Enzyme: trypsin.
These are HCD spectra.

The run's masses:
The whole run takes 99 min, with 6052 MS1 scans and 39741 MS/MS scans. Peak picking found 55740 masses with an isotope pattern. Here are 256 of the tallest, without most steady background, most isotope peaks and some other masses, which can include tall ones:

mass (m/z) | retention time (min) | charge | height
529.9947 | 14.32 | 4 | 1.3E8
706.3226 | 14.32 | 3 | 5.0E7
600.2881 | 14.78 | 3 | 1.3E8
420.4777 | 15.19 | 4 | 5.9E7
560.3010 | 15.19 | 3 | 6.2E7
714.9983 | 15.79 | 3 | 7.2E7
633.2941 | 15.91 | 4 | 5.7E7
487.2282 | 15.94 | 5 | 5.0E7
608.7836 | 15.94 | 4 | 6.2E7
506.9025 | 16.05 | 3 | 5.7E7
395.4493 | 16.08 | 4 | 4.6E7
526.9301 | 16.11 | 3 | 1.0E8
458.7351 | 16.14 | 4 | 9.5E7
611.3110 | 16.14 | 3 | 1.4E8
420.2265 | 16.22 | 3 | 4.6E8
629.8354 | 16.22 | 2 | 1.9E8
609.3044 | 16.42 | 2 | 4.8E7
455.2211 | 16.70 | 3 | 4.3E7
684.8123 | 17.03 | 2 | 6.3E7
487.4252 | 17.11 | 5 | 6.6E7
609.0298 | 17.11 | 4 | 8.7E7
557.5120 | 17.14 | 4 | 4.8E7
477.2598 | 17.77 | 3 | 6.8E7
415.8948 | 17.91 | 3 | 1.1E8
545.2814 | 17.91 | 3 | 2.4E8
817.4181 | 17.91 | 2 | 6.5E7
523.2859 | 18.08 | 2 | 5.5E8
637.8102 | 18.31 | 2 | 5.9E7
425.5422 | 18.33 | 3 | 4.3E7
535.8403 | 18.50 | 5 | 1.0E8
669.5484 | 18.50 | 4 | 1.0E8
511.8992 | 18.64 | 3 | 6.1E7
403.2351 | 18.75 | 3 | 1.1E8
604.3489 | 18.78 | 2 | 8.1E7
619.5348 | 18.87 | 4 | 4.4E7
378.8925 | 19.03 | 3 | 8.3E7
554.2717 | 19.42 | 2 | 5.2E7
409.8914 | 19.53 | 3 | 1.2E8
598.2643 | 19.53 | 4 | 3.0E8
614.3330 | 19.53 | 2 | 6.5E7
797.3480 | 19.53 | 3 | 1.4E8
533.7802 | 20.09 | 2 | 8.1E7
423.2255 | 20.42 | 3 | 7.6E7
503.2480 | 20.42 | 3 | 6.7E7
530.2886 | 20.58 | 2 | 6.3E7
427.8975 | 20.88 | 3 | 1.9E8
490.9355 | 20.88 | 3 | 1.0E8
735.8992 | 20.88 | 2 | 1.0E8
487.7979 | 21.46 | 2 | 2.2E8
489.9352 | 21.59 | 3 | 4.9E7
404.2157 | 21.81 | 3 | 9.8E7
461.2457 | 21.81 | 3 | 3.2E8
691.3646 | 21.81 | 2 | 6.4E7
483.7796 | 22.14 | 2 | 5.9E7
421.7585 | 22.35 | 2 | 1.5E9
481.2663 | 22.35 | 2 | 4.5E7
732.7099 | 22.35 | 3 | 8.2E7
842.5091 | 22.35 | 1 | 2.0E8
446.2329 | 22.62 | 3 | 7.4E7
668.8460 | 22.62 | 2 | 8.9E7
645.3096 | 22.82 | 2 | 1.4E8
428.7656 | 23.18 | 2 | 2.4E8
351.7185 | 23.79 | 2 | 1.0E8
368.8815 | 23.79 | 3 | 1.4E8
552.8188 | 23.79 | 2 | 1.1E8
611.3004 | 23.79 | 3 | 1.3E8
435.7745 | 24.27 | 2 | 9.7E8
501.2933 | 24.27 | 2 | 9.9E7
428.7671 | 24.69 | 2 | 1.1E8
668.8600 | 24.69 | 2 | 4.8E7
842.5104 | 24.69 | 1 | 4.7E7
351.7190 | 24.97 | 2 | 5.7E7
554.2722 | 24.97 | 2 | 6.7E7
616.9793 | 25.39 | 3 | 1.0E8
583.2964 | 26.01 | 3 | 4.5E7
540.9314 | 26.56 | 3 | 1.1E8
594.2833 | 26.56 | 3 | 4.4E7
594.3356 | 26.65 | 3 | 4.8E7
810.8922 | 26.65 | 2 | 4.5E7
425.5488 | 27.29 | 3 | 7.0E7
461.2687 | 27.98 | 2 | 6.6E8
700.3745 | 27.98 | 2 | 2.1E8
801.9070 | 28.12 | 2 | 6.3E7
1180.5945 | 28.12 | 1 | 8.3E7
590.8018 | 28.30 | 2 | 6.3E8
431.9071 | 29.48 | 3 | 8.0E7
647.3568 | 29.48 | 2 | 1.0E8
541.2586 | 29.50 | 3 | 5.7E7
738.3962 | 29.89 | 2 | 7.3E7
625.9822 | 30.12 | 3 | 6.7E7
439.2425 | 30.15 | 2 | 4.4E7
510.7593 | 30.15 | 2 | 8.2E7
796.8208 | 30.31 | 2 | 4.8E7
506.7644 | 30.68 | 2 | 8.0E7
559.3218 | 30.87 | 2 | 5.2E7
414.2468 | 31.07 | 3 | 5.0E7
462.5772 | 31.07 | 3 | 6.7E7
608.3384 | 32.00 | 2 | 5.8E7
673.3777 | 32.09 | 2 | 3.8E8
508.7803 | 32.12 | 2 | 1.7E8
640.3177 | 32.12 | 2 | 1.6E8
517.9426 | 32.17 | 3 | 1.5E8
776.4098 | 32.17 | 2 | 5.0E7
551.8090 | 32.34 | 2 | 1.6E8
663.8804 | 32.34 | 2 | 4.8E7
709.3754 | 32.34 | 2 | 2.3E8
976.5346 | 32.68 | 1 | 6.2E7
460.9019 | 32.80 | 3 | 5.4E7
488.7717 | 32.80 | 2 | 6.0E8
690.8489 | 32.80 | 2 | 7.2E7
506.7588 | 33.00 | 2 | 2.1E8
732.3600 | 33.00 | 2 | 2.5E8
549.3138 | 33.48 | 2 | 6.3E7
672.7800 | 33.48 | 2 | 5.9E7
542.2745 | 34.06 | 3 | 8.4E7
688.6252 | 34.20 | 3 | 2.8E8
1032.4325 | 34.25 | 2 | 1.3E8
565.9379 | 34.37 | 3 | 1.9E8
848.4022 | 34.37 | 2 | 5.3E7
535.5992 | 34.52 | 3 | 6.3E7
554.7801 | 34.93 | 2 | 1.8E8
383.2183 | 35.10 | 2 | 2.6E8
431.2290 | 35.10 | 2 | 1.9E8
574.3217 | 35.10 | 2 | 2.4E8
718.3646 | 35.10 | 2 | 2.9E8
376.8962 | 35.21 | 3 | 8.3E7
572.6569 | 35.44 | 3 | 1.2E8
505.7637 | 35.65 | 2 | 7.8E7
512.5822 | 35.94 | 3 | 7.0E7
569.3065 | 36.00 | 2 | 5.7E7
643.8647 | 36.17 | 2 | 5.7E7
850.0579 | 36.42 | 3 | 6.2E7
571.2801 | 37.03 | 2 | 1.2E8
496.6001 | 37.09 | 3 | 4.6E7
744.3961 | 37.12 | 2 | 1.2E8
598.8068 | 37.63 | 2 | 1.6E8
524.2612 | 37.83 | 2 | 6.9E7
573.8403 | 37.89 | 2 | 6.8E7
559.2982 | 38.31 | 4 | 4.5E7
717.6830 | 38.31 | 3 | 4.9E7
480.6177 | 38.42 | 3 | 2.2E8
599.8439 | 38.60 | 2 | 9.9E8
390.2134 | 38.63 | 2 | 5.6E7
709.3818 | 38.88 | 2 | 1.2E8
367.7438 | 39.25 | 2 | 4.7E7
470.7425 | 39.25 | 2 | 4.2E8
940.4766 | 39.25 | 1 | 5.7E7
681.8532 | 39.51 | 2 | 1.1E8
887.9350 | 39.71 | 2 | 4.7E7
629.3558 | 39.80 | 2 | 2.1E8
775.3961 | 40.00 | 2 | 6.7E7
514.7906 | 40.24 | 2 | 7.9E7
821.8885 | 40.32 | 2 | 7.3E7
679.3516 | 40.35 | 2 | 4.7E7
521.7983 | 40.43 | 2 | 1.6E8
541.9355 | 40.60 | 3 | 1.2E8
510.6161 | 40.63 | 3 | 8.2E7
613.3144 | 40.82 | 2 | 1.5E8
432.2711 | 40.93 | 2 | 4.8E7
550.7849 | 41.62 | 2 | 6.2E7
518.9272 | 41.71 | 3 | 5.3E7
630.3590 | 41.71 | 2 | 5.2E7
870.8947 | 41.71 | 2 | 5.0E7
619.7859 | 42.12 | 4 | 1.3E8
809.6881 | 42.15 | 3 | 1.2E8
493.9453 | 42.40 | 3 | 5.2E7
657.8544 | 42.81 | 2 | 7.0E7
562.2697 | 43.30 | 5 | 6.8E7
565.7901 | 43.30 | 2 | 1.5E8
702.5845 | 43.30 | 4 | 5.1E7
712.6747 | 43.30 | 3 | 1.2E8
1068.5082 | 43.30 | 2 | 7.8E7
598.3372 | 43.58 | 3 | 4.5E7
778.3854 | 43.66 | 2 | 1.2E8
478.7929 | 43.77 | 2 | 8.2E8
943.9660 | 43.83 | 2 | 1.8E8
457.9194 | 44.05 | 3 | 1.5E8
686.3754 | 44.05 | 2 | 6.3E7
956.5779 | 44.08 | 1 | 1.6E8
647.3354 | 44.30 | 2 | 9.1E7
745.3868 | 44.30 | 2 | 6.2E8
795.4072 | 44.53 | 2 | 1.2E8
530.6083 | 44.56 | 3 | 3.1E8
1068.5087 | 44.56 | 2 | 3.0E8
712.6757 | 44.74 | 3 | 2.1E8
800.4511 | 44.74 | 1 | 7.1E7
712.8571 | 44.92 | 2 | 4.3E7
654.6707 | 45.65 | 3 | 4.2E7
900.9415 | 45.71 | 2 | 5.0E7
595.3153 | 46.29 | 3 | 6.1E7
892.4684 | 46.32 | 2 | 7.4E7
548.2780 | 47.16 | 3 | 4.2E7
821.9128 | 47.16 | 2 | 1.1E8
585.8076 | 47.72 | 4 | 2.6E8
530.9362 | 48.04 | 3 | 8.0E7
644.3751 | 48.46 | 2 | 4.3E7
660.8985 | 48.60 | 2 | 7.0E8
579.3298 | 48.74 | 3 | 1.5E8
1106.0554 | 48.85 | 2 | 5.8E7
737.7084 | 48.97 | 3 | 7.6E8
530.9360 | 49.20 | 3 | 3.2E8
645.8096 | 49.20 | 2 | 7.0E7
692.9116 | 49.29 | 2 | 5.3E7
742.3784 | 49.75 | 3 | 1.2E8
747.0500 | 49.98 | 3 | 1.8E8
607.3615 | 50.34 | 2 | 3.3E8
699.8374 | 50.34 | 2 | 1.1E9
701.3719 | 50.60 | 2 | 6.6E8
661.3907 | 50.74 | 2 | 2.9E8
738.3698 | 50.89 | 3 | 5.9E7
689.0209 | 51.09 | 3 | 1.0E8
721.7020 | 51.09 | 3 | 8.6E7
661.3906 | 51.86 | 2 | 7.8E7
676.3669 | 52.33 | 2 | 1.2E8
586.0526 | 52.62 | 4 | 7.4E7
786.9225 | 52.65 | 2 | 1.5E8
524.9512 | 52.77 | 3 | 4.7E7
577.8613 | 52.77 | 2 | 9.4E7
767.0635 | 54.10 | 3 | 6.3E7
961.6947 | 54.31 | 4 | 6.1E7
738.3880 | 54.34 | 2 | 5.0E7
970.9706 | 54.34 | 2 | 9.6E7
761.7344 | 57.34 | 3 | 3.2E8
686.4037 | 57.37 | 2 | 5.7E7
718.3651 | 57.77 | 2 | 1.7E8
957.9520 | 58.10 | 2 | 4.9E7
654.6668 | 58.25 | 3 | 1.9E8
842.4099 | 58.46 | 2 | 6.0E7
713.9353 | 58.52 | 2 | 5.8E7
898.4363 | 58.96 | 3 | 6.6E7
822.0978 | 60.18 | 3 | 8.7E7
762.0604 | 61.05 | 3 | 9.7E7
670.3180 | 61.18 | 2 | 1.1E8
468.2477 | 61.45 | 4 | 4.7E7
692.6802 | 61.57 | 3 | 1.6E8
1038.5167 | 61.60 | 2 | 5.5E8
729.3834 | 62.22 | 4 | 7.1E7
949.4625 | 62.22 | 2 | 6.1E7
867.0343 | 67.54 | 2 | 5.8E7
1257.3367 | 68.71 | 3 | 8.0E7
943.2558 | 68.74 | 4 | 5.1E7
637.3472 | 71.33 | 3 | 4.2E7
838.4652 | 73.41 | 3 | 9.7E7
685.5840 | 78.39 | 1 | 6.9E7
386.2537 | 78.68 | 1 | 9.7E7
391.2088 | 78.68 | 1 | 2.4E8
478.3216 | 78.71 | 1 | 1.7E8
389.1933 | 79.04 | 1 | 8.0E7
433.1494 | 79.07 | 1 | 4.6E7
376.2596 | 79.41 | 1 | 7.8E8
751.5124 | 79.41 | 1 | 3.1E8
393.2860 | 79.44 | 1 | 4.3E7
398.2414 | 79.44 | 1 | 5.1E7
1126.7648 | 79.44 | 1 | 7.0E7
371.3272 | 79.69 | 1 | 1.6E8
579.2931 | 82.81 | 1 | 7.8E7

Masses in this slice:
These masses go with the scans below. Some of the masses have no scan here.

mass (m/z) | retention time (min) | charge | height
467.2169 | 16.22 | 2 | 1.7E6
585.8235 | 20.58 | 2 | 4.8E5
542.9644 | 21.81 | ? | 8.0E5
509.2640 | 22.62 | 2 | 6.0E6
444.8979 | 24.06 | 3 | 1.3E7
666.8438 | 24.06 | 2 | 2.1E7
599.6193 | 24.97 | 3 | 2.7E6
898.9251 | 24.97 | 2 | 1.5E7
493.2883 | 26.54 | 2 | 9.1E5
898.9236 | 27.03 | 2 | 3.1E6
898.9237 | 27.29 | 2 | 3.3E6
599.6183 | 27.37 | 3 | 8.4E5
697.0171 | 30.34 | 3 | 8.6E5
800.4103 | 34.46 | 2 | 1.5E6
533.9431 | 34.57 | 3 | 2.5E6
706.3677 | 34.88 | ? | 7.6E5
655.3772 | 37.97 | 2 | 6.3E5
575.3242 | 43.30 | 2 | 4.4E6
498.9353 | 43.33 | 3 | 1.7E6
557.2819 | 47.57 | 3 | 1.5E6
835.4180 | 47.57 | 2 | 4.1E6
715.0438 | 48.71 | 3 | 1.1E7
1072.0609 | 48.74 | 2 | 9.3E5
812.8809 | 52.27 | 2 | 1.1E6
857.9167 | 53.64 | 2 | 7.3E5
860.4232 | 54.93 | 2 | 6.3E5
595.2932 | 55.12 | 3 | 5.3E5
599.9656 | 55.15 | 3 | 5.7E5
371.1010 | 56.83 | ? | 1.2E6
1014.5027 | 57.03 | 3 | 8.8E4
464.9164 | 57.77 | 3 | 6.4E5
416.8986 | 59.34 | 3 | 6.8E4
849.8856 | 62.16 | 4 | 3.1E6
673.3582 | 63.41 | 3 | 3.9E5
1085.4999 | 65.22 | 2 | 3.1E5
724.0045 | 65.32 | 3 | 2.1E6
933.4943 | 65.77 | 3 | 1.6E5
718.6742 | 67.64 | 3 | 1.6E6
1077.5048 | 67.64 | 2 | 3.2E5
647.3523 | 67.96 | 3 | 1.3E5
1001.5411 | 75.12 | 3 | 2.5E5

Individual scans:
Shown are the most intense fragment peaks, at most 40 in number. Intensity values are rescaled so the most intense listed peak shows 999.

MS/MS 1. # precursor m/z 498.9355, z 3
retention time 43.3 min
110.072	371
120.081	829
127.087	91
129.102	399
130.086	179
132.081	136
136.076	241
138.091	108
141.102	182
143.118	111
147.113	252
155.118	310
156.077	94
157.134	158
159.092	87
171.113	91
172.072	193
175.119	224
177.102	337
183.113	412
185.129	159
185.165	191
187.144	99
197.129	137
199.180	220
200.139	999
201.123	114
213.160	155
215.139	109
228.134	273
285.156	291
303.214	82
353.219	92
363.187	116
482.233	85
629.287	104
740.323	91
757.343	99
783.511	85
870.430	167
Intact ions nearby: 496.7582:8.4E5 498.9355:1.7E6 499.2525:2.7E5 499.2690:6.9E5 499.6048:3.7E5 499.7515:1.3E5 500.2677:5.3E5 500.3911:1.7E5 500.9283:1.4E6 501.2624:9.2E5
Identified fragments: a2 200.139 | y1-H2O 129.102 | imm. H 110.072 | internal LNG 285.156 | b2 228.134 | y1 147.113 | y1-NH3 130.086 | y7 870.430 | y3 363.187 | y5 629.287 | y6 757.343 | y6-NH3 740.323 | y4-H2O 482.233
What it could be:
1. NLLNGLLQEHTDK [0.99]

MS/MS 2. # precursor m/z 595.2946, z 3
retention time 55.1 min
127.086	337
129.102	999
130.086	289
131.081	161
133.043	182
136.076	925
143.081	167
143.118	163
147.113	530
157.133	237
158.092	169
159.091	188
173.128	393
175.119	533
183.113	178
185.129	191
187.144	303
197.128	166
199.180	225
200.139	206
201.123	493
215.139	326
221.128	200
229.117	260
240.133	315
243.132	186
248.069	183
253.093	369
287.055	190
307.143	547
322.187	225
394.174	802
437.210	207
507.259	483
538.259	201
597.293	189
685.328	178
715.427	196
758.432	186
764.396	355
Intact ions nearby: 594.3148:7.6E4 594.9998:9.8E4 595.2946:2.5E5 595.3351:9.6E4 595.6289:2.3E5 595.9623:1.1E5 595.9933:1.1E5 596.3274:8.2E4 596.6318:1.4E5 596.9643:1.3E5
Identified fragments: y1-H2O 129.102 | y3 394.174 | y2 307.143 | y1 147.113 | y4 507.259 | y7 764.396 | y1-NH3 130.086 | a2 157.133 | b3 322.187 | b4 437.210 | b5 538.259 | b2 185.129 | imm. C(cam) 133.043 | b6 685.328
What it could be:
1. ALHDTFSTFGSILSC[Carbamidomethyl]K [0.99]

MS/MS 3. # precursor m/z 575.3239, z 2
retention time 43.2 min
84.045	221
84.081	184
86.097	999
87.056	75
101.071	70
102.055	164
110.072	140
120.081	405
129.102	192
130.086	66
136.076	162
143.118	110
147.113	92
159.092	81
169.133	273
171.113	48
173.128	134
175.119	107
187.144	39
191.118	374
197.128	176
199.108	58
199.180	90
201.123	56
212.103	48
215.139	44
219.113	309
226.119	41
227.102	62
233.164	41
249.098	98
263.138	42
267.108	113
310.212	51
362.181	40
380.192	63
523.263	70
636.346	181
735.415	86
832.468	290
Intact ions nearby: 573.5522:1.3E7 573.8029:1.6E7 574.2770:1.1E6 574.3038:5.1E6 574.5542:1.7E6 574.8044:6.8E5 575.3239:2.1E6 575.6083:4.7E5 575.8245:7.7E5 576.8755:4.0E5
Identified fragments: imm. L/I 86.097 | imm. F 120.081 | a2 191.118 | b2 219.113 | y7 832.468 | internal VP-CO 169.133 | y5 636.346 | internal VP 197.128 | imm. Y 136.076 | y1 175.119 | y6 735.415 | imm. N 87.056 | y4 523.263 | internal PVL 310.212
What it could be:
1. AFVPVLYNAR [0.99]

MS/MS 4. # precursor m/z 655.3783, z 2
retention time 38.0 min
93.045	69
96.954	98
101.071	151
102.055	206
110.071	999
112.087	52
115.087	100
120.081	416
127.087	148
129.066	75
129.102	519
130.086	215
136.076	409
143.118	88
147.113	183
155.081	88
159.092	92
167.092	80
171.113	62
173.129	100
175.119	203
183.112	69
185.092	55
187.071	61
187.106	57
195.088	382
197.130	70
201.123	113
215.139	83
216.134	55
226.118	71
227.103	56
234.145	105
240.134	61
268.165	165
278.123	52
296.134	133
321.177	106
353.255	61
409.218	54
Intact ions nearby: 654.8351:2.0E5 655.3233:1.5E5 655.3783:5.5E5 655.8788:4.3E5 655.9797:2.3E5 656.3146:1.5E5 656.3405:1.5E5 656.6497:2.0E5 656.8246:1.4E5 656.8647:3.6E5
Identified fragments: imm. H 110.071 | y1-H2O 129.102 | b2 195.088 | y1-NH3 130.086 | y1 147.113 | internal LPG 268.165 | b3 296.134 | y3 321.177 | y2 234.145 | a2 167.092 | y2-H2O 216.134 | b4 409.218 | b3-H2O 278.123
What it could be:
1. HGTLPGLLSISSK [0.65]
2. HGTLPGILSISSK [0.15]
3. something unlisted [0.20]
Mass alone cannot separate the I and L versions.

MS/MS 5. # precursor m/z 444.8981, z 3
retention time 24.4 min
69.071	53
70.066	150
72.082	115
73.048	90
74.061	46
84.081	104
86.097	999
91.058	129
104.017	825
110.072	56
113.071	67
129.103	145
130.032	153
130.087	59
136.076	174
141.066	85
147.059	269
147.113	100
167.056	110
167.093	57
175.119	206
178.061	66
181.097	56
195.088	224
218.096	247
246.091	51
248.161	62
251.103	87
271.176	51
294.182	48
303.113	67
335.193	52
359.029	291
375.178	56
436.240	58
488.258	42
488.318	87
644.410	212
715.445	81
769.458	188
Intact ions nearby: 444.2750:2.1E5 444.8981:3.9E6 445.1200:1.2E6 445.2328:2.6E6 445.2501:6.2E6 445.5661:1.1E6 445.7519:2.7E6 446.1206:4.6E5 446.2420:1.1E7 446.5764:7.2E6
Identified fragments: imm. L/I 86.097 | b2 195.088 | imm. Y 136.076 | imm. P 70.066 | y1-H2O 129.103 | imm. K-NH3 84.081 | y1 147.113 | y2 248.161 | y1-NH3 130.087 | y4 436.240 | a2 167.093 | imm. H 110.072 | b4-H2O 375.178 | y3 335.193 | y1 2+ 74.061 | b5-H2O 488.258
What it could be:
1. GHPTLIDYTSTK [0.90]

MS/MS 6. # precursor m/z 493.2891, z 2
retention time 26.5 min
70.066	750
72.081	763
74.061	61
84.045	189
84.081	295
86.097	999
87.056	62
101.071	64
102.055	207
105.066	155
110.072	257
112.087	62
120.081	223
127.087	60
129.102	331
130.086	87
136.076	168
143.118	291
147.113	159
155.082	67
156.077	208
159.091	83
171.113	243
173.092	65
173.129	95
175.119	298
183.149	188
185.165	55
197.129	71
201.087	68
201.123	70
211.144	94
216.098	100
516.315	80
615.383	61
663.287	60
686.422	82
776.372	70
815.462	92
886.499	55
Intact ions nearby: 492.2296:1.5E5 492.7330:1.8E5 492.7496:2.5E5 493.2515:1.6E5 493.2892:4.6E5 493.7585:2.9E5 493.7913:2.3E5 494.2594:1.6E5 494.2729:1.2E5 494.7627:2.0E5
Identified fragments: imm. L/I 86.097 | imm. V 72.081 | y1 175.119 | a2 143.118 | b2 171.113 | imm. E 102.055 | imm. E-H2O 84.045 | y7 815.462 | y6 686.422 | y4 516.315 | internal AE 201.087 | internal AE-CO 173.092 | imm. R-NH3 112.087 | y5 615.383 | y8 886.499
What it could be:
1. VAEAVEVLR [0.99]

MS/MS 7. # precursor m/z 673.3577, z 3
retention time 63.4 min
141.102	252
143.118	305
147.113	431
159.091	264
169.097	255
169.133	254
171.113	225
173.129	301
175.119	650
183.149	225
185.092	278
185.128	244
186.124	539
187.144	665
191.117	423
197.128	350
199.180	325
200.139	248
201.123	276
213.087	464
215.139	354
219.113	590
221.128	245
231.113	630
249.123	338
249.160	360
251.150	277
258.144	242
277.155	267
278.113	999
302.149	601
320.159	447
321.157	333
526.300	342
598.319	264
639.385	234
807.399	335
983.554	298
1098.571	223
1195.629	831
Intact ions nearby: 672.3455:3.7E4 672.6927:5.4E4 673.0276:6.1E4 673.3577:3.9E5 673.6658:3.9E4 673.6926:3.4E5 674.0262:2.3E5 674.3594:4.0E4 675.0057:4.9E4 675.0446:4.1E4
Identified fragments: b3 278.113 | y11 1195.629 | internal AFT-H2O 302.149 | internal AFT 320.159 | y1 147.113 | y4 526.300 | y9 983.554 | y11 2+ 598.319 | y2-H2O 258.144 | y5 639.385 | y10 1098.571
What it could be:
1. GGYLAFTLPDSTGVLHLEK [0.90]

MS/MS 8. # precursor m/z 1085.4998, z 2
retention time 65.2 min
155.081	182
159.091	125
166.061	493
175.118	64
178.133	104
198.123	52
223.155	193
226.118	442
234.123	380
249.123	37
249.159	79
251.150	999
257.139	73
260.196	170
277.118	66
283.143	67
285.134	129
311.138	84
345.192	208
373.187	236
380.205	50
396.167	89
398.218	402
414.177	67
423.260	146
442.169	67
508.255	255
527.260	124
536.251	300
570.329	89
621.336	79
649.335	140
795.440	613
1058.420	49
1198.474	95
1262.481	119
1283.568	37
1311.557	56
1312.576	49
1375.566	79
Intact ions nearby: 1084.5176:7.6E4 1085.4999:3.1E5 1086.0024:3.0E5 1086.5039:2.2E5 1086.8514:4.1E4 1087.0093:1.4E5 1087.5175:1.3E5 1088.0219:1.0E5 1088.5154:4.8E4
Identified fragments: b2 251.150 | y7 795.440 | internal PGA 226.118 | b3 398.218 | internal PGAFY 536.251 | internal PGAF 373.187 | a2 223.155 | internal PG 155.081 | y2 260.196 | y3 423.260 | internal PGAFYI 649.335 | internal HF 285.134 | imm. W 159.091 | b4 527.260 | b10 1262.481 | b10-CH4SO 1198.474 | y4 570.329 | internal HFE-H2O 396.167 | internal FY 311.138 | b11 1375.566 | internal HF-CO 257.139 | internal FY-CO 283.143 | internal HFE 414.177 | internal FE 277.118 | b11-CH4SO 1311.557 | b3-H2O 380.205 | b8 1058.420 | internal FE-CO 249.123
What it could be:
1. IHFEWDDDM[Oxidation]GIPGAFYIK [0.99]

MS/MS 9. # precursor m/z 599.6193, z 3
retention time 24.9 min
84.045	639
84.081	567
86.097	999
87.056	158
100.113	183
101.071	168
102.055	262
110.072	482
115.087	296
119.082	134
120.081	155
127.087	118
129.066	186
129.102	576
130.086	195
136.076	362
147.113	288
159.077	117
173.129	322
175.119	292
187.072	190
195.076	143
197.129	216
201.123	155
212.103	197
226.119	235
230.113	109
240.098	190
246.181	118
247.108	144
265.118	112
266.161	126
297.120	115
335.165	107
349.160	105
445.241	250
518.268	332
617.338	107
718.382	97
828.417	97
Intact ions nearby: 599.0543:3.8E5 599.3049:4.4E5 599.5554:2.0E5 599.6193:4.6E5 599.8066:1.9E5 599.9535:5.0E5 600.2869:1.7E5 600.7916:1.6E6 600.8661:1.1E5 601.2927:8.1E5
Identified fragments: imm. E-H2O 84.045 | imm. Y 136.076 | y5 518.268 | y1 175.119 | imm. E 102.055 | b2-H2O 212.103 | imm. Q 101.071 | imm. N 87.056 | b2 230.113 | y6 617.338 | y7 718.382
What it could be:
1. TQQGYEVTGDTVSNAAR [0.90]

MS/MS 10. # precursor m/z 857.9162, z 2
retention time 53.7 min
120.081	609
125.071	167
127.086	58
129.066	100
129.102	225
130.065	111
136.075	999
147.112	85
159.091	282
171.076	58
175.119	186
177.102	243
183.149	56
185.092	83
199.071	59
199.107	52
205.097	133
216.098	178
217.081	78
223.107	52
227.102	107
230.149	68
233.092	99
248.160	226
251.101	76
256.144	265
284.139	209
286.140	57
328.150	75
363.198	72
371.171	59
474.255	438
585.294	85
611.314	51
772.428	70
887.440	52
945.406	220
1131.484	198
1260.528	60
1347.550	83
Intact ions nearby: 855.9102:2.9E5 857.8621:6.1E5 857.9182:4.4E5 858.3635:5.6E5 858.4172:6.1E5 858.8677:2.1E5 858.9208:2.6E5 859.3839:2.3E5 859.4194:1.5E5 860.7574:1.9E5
Identified fragments: y4 474.255 | imm. W 159.091 | y2 248.160 | y1-H2O 129.102 | b2 216.098 | y1 147.112 | internal PET 328.150 | y2-H2O 230.149 | internal PWS 371.171 | b2-NH3 199.071 | internal LDG 286.140 | y8 887.440
What it could be:
1. TNPWSELDGLQPETK [0.90]
Further peaks fit a co-eluting peptide: GFYSEWSSC[Carbamidomethyl]TFSTR, 2+, precursor 857.86. Ions: y1 175.119 | b2 205.097 | y3 363.198 | y5 611.314 | y8 945.406 | y9 1131.484 | y10 1260.528

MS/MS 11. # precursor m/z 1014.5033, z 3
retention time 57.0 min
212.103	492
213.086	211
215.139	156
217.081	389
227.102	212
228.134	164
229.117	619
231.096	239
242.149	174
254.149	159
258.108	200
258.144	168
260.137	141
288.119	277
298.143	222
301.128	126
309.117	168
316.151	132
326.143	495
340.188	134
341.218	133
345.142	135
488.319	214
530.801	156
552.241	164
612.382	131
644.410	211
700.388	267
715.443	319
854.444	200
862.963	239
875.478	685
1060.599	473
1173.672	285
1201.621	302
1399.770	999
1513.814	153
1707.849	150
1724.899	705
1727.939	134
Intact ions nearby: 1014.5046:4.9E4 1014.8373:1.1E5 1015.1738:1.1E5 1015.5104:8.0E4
Identified fragments: y12 1399.770 | y15 1724.899 | y8 875.478 | b2 229.117 | internal NP 212.103 | y9 1060.599 | internal ES 217.081 | y7 715.443 | y10 1173.672 | internal SEA 288.119 | y12 2+ 700.388 | y15 2+ 862.963 | internal TE 231.096 | b3-H2O 298.143 | y4 488.319 | internal PE 227.102 | internal TE-H2O 213.086 | y6 644.410 | y15-NH3 2+ 854.444 | internal EAG 258.108 | internal AGL 242.149 | internal PNNPE 552.241 | internal AGV 228.134 | internal LT 215.139 | y9 2+ 530.801 | y13 1513.814 | internal SEAG 345.142 | internal PEL 340.188 | b3 316.151 | internal WN 301.128
What it could be:
1. VESEAGLTETWNPNNPELK[Carbamidomethyl]C[Carbamidomethyl]AGVSLIR [0.40]
2. something unlisted [0.60]

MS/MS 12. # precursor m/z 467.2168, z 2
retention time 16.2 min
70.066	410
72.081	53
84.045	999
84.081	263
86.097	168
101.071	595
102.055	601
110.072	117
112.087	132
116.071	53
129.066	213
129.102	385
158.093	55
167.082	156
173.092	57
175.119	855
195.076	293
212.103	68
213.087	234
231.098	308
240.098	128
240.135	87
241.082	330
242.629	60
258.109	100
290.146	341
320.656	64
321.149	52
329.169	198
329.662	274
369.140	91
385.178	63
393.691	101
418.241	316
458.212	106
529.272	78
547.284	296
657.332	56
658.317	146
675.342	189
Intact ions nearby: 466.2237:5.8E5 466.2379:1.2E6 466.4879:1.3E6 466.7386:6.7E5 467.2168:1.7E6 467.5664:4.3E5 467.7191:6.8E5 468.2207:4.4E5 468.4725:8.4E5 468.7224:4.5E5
Identified fragments: imm. E-H2O 84.045 | y1 175.119 | a1 102.055 | imm. Q 101.071 | y2 290.146 | b2-H2O 241.082 | y3 418.241 | a2 231.098 | y4 547.284 | y5-NH3 2+ 329.662 | imm. K-NH3 84.081 | y5-H2O 2+ 329.169 | y5 675.342 | y5-NH3 658.317 | imm. R-NH3 112.087 | internal EQ-H2O 240.098 | prec-H2O 2+ 458.212 | y6-H2O 2+ 393.691 | internal EQ 258.109 | b3-H2O 369.140 | y4-H2O 529.272 | y5-H2O 657.332 | y1-NH3 158.093
What it could be:
1. EEQEKDR [0.99]

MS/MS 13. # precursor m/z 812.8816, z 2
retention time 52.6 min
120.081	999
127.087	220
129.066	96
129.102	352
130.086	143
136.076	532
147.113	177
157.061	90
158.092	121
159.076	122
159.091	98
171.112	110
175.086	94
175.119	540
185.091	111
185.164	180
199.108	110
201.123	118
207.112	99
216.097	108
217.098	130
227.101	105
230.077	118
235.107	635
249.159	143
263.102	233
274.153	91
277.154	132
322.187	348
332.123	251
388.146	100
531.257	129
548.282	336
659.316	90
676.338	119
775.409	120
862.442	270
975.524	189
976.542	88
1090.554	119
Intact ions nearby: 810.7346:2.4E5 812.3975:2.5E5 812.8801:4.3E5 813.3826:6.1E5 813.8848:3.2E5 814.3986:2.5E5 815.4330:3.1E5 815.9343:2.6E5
Identified fragments: imm. F 120.081 | a2 235.107 | y1 175.119 | y2 322.187 | y4 548.282 | y7 862.442 | b3-H2O 332.123 | b2 263.102 | y8 975.524 | y4-NH3 531.257 | internal SA 159.076 | y1-NH3 158.092 | y6 775.409 | y9 1090.554 | y5 676.338 | internal LS 201.123 | internal ND 230.077 | internal PE-CO 199.108 | internal PE 227.101 | internal SAND 388.146 | y5-NH3 659.316
What it could be:
1. DFSANDLSVQPEFR [0.99]

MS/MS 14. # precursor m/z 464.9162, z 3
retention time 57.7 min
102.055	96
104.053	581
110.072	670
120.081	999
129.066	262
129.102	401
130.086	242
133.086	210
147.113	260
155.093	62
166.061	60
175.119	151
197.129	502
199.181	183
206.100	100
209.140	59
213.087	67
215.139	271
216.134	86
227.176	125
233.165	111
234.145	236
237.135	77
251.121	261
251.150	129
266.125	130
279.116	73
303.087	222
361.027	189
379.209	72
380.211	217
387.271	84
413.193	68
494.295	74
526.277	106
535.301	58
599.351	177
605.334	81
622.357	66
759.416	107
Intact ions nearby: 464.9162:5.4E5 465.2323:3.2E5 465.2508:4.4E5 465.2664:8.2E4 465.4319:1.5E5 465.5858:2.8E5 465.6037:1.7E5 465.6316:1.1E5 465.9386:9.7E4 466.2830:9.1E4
Identified fragments: imm. F 120.081 | imm. H 110.072 | imm. M 104.053 | y1-H2O 129.102 | a2 215.139 | internal MF-CO 251.121 | y1 147.113 | y1-NH3 130.086 | y2 234.145 | y6 2+ 380.211 | internal HQ 266.125 | internal LH 251.150 | y6 759.416 | internal FLHQ 526.277 | a1 102.055 | y2-H2O 216.134 | y5-NH3 605.334 | y4 494.295 | internal MF 279.116 | internal LHQ 379.209 | internal HQF 413.193 | y5 622.357
What it could be:
1. EIMFLHQFLSK [0.99]

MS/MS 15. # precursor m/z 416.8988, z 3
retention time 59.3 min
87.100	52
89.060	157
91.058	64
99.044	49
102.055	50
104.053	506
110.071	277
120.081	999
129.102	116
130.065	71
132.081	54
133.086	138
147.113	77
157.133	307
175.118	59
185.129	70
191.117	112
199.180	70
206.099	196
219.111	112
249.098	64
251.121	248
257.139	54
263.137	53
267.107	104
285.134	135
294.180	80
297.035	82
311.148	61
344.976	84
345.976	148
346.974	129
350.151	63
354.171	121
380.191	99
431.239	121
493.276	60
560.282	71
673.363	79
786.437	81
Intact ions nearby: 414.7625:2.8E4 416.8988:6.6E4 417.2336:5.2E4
Identified fragments: imm. F 120.081 | imm. M 104.053 | internal AI-CO 157.133 | imm. H 110.071 | a2 251.121 | internal HF 285.134 | y3 431.239 | y1-H2O 129.102 | internal FA 219.111 | internal FA-CO 191.117 | internal EH 267.107 | internal LEH 380.191 | y6 786.437 | y2 294.180 | y5 673.363 | y1 147.113 | y4 560.282 | internal AI 185.129 | internal EH-H2O 249.098 | b3 350.151 | internal LLEH 493.276 | internal HF-CO 257.139 | imm. E 102.055
What it could be:
1. MFAILLEHFK [0.99]

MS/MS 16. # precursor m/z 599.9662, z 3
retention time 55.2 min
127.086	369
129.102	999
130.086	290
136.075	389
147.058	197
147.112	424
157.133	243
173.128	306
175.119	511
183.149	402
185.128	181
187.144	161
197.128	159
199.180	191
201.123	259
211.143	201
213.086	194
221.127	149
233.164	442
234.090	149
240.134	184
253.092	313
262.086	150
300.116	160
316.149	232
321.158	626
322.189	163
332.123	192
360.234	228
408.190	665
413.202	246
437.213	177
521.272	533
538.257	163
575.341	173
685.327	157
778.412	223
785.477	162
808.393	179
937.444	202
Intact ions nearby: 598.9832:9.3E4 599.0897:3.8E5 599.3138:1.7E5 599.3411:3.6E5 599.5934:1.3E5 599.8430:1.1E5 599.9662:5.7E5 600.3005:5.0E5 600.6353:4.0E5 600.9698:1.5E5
Relative to scan 2, this peptide measures about 14.01 Da heavier. Shared peaks include that scan's b2, b3, b4, b5, b6 and y1. Moved by the same mass: that scan's y2 to 321.158, y3 to 408.190, y4 to 521.272, y7 to 778.412.
Identified fragments: y1-H2O 129.102 | y3 408.190 | y2 321.158 | y4 521.272 | y1 147.112 | y1-NH3 130.086 | a2 157.133 | y7 778.412 | b2 185.128 | b4 437.213 | b5 538.257 | b3 322.189 | b6 685.327
What it could be:
1. ALHDTFSTFGSILSC[Propionamide]K [0.90]

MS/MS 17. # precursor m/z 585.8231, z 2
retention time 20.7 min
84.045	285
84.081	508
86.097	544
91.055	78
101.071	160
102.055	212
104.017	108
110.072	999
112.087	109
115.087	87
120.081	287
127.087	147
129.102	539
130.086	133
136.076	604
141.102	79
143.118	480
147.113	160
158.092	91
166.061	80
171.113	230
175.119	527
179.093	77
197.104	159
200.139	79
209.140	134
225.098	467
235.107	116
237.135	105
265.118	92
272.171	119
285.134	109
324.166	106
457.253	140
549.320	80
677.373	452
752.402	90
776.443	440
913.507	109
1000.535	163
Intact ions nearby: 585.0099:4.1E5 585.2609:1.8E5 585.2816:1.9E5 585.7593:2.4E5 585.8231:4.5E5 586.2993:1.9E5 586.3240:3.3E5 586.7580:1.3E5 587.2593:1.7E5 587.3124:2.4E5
Identified fragments: imm. H 110.072 | y1 175.119 | a2 143.118 | internal SH 225.098 | y5 677.373 | y6 776.443 | imm. F 120.081 | imm. Q-NH3 84.045 | b2 171.113 | y8 1000.535 | imm. Q 101.071 | internal SH-CO 197.104 | y7 2+ 457.253 | internal HV-CO 209.140 | y7 913.507 | imm. R-NH3 112.087 | internal VSH 324.166 | internal HV 237.135 | y1-NH3 158.092 | y4 549.320
What it could be:
1. AVSHVQQVFR [0.99]

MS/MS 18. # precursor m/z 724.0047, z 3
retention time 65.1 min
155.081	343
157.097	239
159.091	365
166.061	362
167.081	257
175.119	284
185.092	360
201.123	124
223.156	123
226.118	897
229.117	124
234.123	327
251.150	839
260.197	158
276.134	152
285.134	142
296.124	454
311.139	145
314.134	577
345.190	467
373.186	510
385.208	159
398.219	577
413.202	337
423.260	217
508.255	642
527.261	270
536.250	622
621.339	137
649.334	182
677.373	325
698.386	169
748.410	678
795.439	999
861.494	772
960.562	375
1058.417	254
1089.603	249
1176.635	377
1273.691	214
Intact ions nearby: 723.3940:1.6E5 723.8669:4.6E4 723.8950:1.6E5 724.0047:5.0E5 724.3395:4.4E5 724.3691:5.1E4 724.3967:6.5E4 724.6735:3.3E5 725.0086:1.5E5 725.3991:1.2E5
Same neutral mass as scan 8, at another charge and at about the same time. Shared peaks include scan 8's b2, b3, b4, b8, y2, y3 and y7.
Identified fragments: y7 795.439 | internal PGA 226.118 | b2 251.150 | internal PGAFY 536.250 | b3 398.219 | internal PGAF 373.186 | imm. W 159.091 | b4 527.261 | b8 1058.417 | y3 423.260 | internal PGAFYI 649.334 | y6 698.386 | y2 260.197 | internal GAF 276.134 | a2 223.156
What it could be:
1. IHFEWDDDM[Oxidation]GIPGAFYIK [0.90]
Further peaks fit a co-eluting peptide: ATPSEVLANAFGLR, 2+, precursor 723.39. Ions: y1 175.119 | y6 677.373 | y7 748.410 | y8 861.494 | y9 960.562 | y10 1089.603 | y11 1176.635 | y12 1273.691

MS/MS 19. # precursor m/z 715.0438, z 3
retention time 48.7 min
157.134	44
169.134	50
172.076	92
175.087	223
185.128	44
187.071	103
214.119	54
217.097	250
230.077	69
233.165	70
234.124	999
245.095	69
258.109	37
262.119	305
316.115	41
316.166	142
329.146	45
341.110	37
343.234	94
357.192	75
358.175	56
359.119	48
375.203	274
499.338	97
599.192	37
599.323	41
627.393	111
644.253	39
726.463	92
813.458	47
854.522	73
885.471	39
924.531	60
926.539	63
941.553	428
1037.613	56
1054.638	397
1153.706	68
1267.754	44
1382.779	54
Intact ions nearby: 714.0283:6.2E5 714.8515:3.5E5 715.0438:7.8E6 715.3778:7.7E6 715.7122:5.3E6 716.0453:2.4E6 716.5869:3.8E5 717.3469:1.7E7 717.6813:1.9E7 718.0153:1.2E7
Identified fragments: a2 234.124 | y8 941.553 | y9 1054.638 | b2 262.119 | b3 375.203 | y5 627.393 | internal GE 187.071 | y4 499.338 | y3 343.234 | y6 726.463 | b3-H2O 357.192 | y7 854.522 | internal DN 230.077 | b2-NH3 245.095 | y10 1153.706 | y8-NH3 924.531 | b3-NH3 358.175 | y9-NH3 1037.613 | internal NV 214.119 | y12 1382.779 | internal EDN 359.119 | internal DNV 329.146 | internal LA-CO 157.134 | internal LA 185.128 | y11 1267.754 | internal GEE 316.115 | internal AGE 258.109 | internal EDN-H2O 341.110
What it could be:
1. NFLAGEEDNVISQVQRPVK [0.99]

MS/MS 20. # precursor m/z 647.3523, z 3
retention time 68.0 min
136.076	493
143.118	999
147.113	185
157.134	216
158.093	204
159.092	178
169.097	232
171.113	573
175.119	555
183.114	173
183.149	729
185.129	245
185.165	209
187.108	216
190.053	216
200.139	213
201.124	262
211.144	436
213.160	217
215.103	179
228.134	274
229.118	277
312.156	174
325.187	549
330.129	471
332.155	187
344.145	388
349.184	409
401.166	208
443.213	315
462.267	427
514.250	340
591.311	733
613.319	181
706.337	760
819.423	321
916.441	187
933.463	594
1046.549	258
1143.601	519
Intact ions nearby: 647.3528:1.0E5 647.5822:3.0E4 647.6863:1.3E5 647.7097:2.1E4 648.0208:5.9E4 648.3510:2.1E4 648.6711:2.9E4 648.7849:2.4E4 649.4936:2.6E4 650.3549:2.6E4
Identified fragments: a2 143.118 | y6 706.337 | y5 591.311 | internal PL-CO 183.149 | y8 933.463 | b2 171.113 | y1 175.119 | internal PLN 325.187 | y10 1143.601 | internal DDV 330.129 | internal PL 211.144 | y4 462.267 | y3 349.184 | internal IDD 344.145 | b5 514.250 | y7 819.423 | internal VIDD 443.213 | internal ID 229.118 | internal LN 228.134 | internal IS 201.124 | y9 1046.549 | internal LA 185.129 | internal AP 169.097 | internal VI 213.160 | internal LA-CO 157.134 | internal DV-CO 187.108 | internal LN-CO 200.139 | internal VI-CO 185.165 | y1-NH3 158.093 | y3-NH3 332.155 | y8-NH3 916.441 | b6 613.319 | internal DV 215.103 | internal IS-H2O 183.114
What it could be:
1. AVIDDVLAPLNLDEISSR [0.99]

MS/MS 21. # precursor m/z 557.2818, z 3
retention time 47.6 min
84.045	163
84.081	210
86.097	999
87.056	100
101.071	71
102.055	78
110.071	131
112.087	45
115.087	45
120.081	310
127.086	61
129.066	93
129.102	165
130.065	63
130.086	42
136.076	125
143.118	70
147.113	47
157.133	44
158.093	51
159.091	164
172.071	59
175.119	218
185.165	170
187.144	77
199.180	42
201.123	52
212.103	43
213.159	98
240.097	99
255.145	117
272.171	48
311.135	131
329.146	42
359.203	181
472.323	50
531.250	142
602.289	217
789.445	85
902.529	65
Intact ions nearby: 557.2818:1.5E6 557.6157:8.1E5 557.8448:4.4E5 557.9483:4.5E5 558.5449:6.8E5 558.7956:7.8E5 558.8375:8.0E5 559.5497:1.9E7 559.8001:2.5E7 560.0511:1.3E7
Identified fragments: imm. L/I 86.097 | y1 175.119 | y6 602.289 | y3 359.203 | imm. W 159.091 | imm. E-H2O 84.045 | y5 531.250 | b3-H2O 311.135 | y2-NH3 255.145 | imm. N 87.056 | b2-H2O 240.097 | internal AG 129.066 | a1 102.055 | imm. Q 101.071 | internal GN 172.071 | y1-NH3 158.093 | y2 272.171 | imm. R-NH3 112.087 | b3 329.146
What it could be:
1. EQAVWALGNVAGDSPR [0.90]

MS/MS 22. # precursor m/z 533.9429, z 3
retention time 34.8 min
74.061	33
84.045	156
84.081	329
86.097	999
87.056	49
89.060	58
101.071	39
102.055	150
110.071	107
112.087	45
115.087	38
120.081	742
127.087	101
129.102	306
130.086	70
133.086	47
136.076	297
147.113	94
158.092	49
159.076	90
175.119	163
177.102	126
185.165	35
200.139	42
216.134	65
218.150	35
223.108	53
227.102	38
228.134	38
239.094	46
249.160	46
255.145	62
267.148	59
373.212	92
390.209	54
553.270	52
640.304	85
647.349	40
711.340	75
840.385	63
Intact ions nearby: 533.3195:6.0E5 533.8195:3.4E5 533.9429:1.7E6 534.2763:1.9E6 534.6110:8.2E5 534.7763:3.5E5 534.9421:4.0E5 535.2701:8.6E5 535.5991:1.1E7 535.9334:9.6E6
Identified fragments: imm. L/I 86.097 | imm. F 120.081 | imm. K-NH3 84.081 | imm. Y 136.076 | y1 175.119 | imm. E-H2O 84.045 | imm. E 102.055 | a2 177.102 | internal AS 159.076 | y5 640.304 | y6 711.340 | internal SK 216.134 | y7 840.385 | y3 390.209 | y4 553.270 | y1-NH3 158.092 | imm. N 87.056 | imm. R-NH3 112.087 | internal NI-CO 200.139 | b6 647.349 | internal NI 228.134 | imm. T 74.061
What it could be:
1. GFSKNILEASYNTR [0.99]

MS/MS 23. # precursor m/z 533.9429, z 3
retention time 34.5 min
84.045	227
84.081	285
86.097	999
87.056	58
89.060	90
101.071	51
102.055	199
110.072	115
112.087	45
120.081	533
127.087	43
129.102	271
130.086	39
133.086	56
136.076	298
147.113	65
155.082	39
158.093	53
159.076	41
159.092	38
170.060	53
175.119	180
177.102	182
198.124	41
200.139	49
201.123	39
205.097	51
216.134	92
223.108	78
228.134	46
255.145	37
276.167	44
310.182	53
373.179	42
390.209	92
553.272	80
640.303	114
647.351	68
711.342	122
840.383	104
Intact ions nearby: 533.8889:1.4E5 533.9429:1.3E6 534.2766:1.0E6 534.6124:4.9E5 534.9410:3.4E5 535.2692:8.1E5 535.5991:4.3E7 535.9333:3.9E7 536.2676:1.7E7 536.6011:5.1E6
The same precursor as scan 22 and at about the same time. Recurring here: that scan's b6, y1, y3, y4, y5, y6 and y7.
Identified fragments: imm. L/I 86.097 | imm. F 120.081 | imm. Y 136.076 | imm. K-NH3 84.081 | imm. E-H2O 84.045 | imm. E 102.055 | a2 177.102 | y1 175.119 | y6 711.342 | y5 640.303 | y7 840.383 | internal SK 216.134 | y3 390.209 | y4 553.272 | b6 647.351 | imm. N 87.056 | y1-NH3 158.093 | b2 205.097 | internal NI-CO 200.139 | internal NI 228.134 | imm. R-NH3 112.087 | y2 276.167 | y3-NH3 373.179 | internal AS 159.076 | internal SK-H2O 198.124
What it could be:
1. GFSKNILEASYNTR [0.99]

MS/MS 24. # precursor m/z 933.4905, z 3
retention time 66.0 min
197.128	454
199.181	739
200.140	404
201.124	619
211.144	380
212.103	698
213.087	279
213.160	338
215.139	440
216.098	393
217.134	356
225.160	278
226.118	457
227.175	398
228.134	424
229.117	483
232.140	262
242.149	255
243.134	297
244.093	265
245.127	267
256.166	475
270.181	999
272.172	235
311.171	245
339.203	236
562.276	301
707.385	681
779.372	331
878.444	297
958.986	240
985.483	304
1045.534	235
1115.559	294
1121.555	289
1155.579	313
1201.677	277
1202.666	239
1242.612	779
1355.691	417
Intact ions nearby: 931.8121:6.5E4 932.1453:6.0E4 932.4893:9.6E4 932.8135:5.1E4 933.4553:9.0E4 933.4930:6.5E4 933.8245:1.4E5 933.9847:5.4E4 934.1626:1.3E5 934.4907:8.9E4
Identified fragments: b3 270.181 | y10 1242.612 | internal PGG 212.103 | y5 707.385 | internal GVV 256.166 | internal APG 226.118 | y11 1355.691 | y9 1155.579 | y7 985.483 | internal PGGHNV 562.276 | y21 2+ 1115.559 | y17 2+ 958.986
What it could be:
1. IGVVLSGGQAPGGHNVISGIYDYLQQR [0.90]

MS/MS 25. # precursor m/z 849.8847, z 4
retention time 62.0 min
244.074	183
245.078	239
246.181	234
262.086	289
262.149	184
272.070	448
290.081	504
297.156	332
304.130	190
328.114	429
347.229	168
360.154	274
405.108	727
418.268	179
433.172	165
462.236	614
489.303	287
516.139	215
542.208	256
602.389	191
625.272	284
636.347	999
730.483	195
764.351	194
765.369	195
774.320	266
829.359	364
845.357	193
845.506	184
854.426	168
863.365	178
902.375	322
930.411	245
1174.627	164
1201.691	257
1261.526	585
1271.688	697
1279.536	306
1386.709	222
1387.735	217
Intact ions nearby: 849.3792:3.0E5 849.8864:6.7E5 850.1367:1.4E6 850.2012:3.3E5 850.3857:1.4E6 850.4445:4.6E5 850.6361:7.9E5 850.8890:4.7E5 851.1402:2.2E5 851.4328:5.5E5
Identified fragments: y12 2+ 636.347 | internal C[Carbamidomethyl]ED 405.108 | y12 1271.688 | b12-H2O 1261.526 | internal EC[Carbamidomethyl] 290.081 | internal EC[Carbamidomethyl]-H2O 272.070 | internal DPD 328.114 | b9-H2O 902.375 | b12 1279.536 | internal EC[Carbamidomethyl]-CO 262.086 | y5 489.303 | internal PFD 360.154 | b7-H2O 774.320 | internal PDDVD 542.208 | internal ED 245.078 | y2 246.181 | y13 1386.709 | y7 730.483 | b8-H2O 845.357 | y6 602.389 | y8 845.506 | y4 418.268 | b8 863.365 | y3 347.229 | b4-H2O 433.172 | y11 1174.627
What it could be:
1. EGYTGFHAGPFDVEC[Carbamidomethyl]EDVDPDDVDKLAATVK [0.90]

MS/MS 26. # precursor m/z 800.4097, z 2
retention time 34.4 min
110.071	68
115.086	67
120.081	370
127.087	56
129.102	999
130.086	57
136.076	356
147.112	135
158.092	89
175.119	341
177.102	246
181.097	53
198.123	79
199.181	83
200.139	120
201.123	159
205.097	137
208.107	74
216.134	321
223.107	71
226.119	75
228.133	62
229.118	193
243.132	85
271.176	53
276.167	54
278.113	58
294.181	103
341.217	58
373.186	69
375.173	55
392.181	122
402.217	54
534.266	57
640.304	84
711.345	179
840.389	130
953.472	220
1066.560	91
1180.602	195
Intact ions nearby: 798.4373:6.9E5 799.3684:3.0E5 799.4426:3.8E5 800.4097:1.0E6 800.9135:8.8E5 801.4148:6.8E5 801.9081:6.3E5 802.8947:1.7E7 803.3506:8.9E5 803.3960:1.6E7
The same neutral mass as scan 22, at another charge and at about the same time. Shared peaks include scan 22's y1, y5, y6 and y7.
Identified fragments: imm. F 120.081 | imm. Y 136.076 | y1 175.119 | internal SK 216.134 | a2 177.102 | y8 953.472 | y10 1180.602 | y6 711.345 | b2 205.097 | y7 840.389 | internal NI-CO 200.139 | y9 1066.560 | y1-NH3 158.092 | internal LE 243.132 | y5 640.304 | internal SK-H2O 198.123 | y3-NH3 373.186 | internal NI 228.133 | internal NIL 341.217 | internal YN 278.113 | b5 534.266 | b4-H2O 402.217 | y2 276.167
What it could be:
1. GFSKNILEASYNTR [0.99]

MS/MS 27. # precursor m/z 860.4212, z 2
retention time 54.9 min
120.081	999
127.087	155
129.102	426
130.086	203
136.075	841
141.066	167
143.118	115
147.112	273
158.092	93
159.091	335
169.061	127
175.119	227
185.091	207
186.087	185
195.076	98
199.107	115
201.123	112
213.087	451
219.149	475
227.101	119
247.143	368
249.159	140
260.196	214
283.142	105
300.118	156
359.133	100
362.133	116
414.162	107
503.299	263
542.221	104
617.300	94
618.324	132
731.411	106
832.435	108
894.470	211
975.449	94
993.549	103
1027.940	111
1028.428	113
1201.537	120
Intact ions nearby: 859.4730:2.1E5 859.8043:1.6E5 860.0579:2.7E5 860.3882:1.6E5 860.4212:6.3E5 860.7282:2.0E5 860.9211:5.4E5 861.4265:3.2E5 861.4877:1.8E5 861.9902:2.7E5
Identified fragments: imm. Y 136.075 | y1-H2O 129.102 | imm. W 159.091 | y1 147.112 | y4 503.299 | y2 260.196 | y7 894.470 | y1-NH3 130.086 | b2 186.087 | internal PDS 300.118 | y5 618.324 | b2-NH3 169.061 | internal NPDS 414.162 | y6 731.411 | b3 283.142 | internal PDSNQ 542.221 | y8 993.549 | internal DGW 359.133 | a2 158.092
What it could be:
1. ANPDSNQVYLDGWLK [0.99]

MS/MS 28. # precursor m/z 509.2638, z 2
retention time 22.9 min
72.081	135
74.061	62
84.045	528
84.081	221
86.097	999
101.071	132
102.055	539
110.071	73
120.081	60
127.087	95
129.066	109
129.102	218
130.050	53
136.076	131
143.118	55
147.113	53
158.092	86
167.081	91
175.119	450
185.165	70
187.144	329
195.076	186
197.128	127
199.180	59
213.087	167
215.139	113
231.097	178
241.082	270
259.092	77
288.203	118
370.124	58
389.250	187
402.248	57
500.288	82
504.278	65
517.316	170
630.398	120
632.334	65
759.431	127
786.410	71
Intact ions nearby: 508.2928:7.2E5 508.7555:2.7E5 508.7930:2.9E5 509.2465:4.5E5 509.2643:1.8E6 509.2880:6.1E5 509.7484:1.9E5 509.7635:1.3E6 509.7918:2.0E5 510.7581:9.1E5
Identified fragments: imm. L/I 86.097 | a1 102.055 | imm. E-H2O 84.045 | y1 175.119 | internal TL-CO 187.144 | b2-H2O 241.082 | y3 389.250 | a2 231.097 | imm. Q 101.071 | internal TL-H2O 197.128 | y6 759.431 | y5 630.398 | y2 288.203 | internal TL 215.139 | y1-NH3 158.092 | y4-NH3 500.288 | b2 259.092 | imm. T 74.061 | b3-H2O 370.124
What it could be:
1. EEELQTLR [0.99]

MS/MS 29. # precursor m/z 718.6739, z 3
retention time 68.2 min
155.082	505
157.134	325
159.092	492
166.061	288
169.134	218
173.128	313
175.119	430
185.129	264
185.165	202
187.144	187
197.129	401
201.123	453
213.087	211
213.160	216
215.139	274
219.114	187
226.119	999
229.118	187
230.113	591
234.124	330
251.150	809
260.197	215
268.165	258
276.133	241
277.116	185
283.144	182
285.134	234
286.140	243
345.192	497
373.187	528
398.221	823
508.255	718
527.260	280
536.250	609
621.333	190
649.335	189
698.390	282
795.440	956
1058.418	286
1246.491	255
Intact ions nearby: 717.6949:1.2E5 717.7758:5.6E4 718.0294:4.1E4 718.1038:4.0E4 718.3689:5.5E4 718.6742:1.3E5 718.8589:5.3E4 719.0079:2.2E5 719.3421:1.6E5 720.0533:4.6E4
Relative to scan 8, the neutral mass is about 15.99 Da lighter. Recurring here: that scan's b2, b3, b4, b8, y2 and y7. Moved by the same mass: scan 8's b10 to 1246.491.
Identified fragments: internal PGA 226.119 | y7 795.440 | b3 398.221 | b2 251.150 | internal PGAFY 536.250 | internal PGAF 373.187 | imm. W 159.092 | b8 1058.418 | y6 698.390 | b4 527.260 | internal GIP 268.165 | b10 1246.491 | internal GAF 276.133 | y2 260.197 | internal PGAFYI 649.335
What it could be:
1. IHFEWDDDMGIPGAFYIK [0.90]

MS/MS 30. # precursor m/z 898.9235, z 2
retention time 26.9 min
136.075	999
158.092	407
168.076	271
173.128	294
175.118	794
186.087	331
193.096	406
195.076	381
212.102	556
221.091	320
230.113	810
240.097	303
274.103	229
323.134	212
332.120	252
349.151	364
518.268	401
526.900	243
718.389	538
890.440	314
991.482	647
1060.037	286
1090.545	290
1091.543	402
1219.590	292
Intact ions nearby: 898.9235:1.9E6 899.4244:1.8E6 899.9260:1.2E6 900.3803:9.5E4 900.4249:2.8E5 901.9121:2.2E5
Same neutral mass as scan 9, at another charge, but 2 min later. The peaks in common include that scan's b2, y1, y5 and y7.
Identified fragments: imm. Y 136.075 | b2 230.113 | y1 175.118 | y10 991.482 | b2-H2O 212.102 | y7 718.389 | y1-NH3 158.092 | internal GY-CO 193.096 | y5 518.268 | internal QGY 349.151 | internal QG 186.087 | internal GY 221.091 | y9 890.440 | y12 1219.590 | y11 1090.545 | internal TGD 274.103
What it could be:
1. TQQGYEVTGDTVSNAAR [0.99]

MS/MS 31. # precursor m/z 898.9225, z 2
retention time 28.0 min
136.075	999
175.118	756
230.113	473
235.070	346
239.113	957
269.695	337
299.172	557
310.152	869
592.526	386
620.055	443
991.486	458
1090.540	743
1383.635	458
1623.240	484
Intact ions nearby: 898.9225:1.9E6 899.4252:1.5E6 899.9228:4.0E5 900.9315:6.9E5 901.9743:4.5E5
Same precursor as scan 30. The peaks in common include that scan's b2, y1, y10 and y11.
Identified fragments: imm. Y 136.075 | y1 175.118 | y11 1090.540 | b2 230.113 | y10 991.486
What it could be:
1. TQQGYEVTGDTVSNAAR [0.90]

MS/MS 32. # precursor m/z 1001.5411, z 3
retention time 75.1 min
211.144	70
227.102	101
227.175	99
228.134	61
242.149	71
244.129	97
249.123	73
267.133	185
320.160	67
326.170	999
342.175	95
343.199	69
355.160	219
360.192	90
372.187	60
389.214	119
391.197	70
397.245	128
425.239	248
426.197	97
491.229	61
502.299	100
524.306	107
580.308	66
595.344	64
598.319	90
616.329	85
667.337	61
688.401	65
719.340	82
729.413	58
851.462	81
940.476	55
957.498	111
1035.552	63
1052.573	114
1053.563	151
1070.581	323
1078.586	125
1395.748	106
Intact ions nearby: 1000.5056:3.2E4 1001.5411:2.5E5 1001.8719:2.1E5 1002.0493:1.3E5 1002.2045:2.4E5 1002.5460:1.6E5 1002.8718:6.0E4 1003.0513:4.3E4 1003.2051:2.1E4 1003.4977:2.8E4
Identified fragments: y10 1078.586 | y3 389.214 | y4 502.299 | b2 227.175 | y7 851.462 | y6 688.401 | y3-NH3 372.187
What it could be:
1. LLEPVYMVEIQAPEQALGGIYSVLNQK [0.60]
2. something unlisted [0.40]

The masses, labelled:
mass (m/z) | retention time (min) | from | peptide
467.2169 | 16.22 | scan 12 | EEQEKDR
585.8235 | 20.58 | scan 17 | AVSHVQQVFR
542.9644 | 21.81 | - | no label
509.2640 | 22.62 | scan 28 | EEELQTLR
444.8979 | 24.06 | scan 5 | GHPTLIDYTSTK
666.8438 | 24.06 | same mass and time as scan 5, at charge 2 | GHPTLIDYTSTK
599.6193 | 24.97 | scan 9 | TQQGYEVTGDTVSNAAR
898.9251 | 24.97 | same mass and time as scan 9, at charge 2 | TQQGYEVTGDTVSNAAR
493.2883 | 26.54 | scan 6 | VAEAVEVLR
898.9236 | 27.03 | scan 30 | TQQGYEVTGDTVSNAAR
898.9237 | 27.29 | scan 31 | TQQGYEVTGDTVSNAAR
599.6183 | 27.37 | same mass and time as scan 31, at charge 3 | TQQGYEVTGDTVSNAAR
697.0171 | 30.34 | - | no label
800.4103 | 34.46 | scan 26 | GFSKNILEASYNTR
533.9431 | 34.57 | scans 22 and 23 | GFSKNILEASYNTR
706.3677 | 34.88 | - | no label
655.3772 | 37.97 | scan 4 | HGTLPGLLSISSK (I or L uncertain)
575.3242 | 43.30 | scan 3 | AFVPVLYNAR
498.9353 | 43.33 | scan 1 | NLLNGLLQEHTDK
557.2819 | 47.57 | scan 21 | EQAVWALGNVAGDSPR
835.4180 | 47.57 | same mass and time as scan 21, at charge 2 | EQAVWALGNVAGDSPR
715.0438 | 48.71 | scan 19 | NFLAGEEDNVISQVQRPVK
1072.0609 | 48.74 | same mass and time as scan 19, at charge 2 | NFLAGEEDNVISQVQRPVK
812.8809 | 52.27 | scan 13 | DFSANDLSVQPEFR
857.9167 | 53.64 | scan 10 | TNPWSELDGLQPETK
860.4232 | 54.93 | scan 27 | ANPDSNQVYLDGWLK
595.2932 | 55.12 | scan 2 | ALHDTFSTFGSILSC[Carbamidomethyl]K
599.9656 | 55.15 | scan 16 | ALHDTFSTFGSILSC[Propionamide]K
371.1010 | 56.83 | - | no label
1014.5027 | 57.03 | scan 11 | VESEAGLTETWNPNNPELK[Carbamidomethyl]C[Carbamidomethyl]AGVSLIR (only a guess)
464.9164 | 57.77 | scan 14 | EIMFLHQFLSK
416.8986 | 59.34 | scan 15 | MFAILLEHFK
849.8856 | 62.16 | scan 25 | EGYTGFHAGPFDVEC[Carbamidomethyl]EDVDPDDVDKLAATVK
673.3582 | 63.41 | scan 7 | GGYLAFTLPDSTGVLHLEK
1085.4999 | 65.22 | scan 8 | IHFEWDDDM[Oxidation]GIPGAFYIK
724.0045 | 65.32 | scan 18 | IHFEWDDDM[Oxidation]GIPGAFYIK
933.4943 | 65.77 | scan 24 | IGVVLSGGQAPGGHNVISGIYDYLQQR
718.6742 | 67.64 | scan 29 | IHFEWDDDMGIPGAFYIK
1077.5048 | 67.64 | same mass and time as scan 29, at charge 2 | IHFEWDDDMGIPGAFYIK
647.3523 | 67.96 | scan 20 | AVIDDVLAPLNLDEISSR
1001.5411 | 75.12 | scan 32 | LLEPVYMVEIQAPEQALGGIYSVLNQK (uncertain)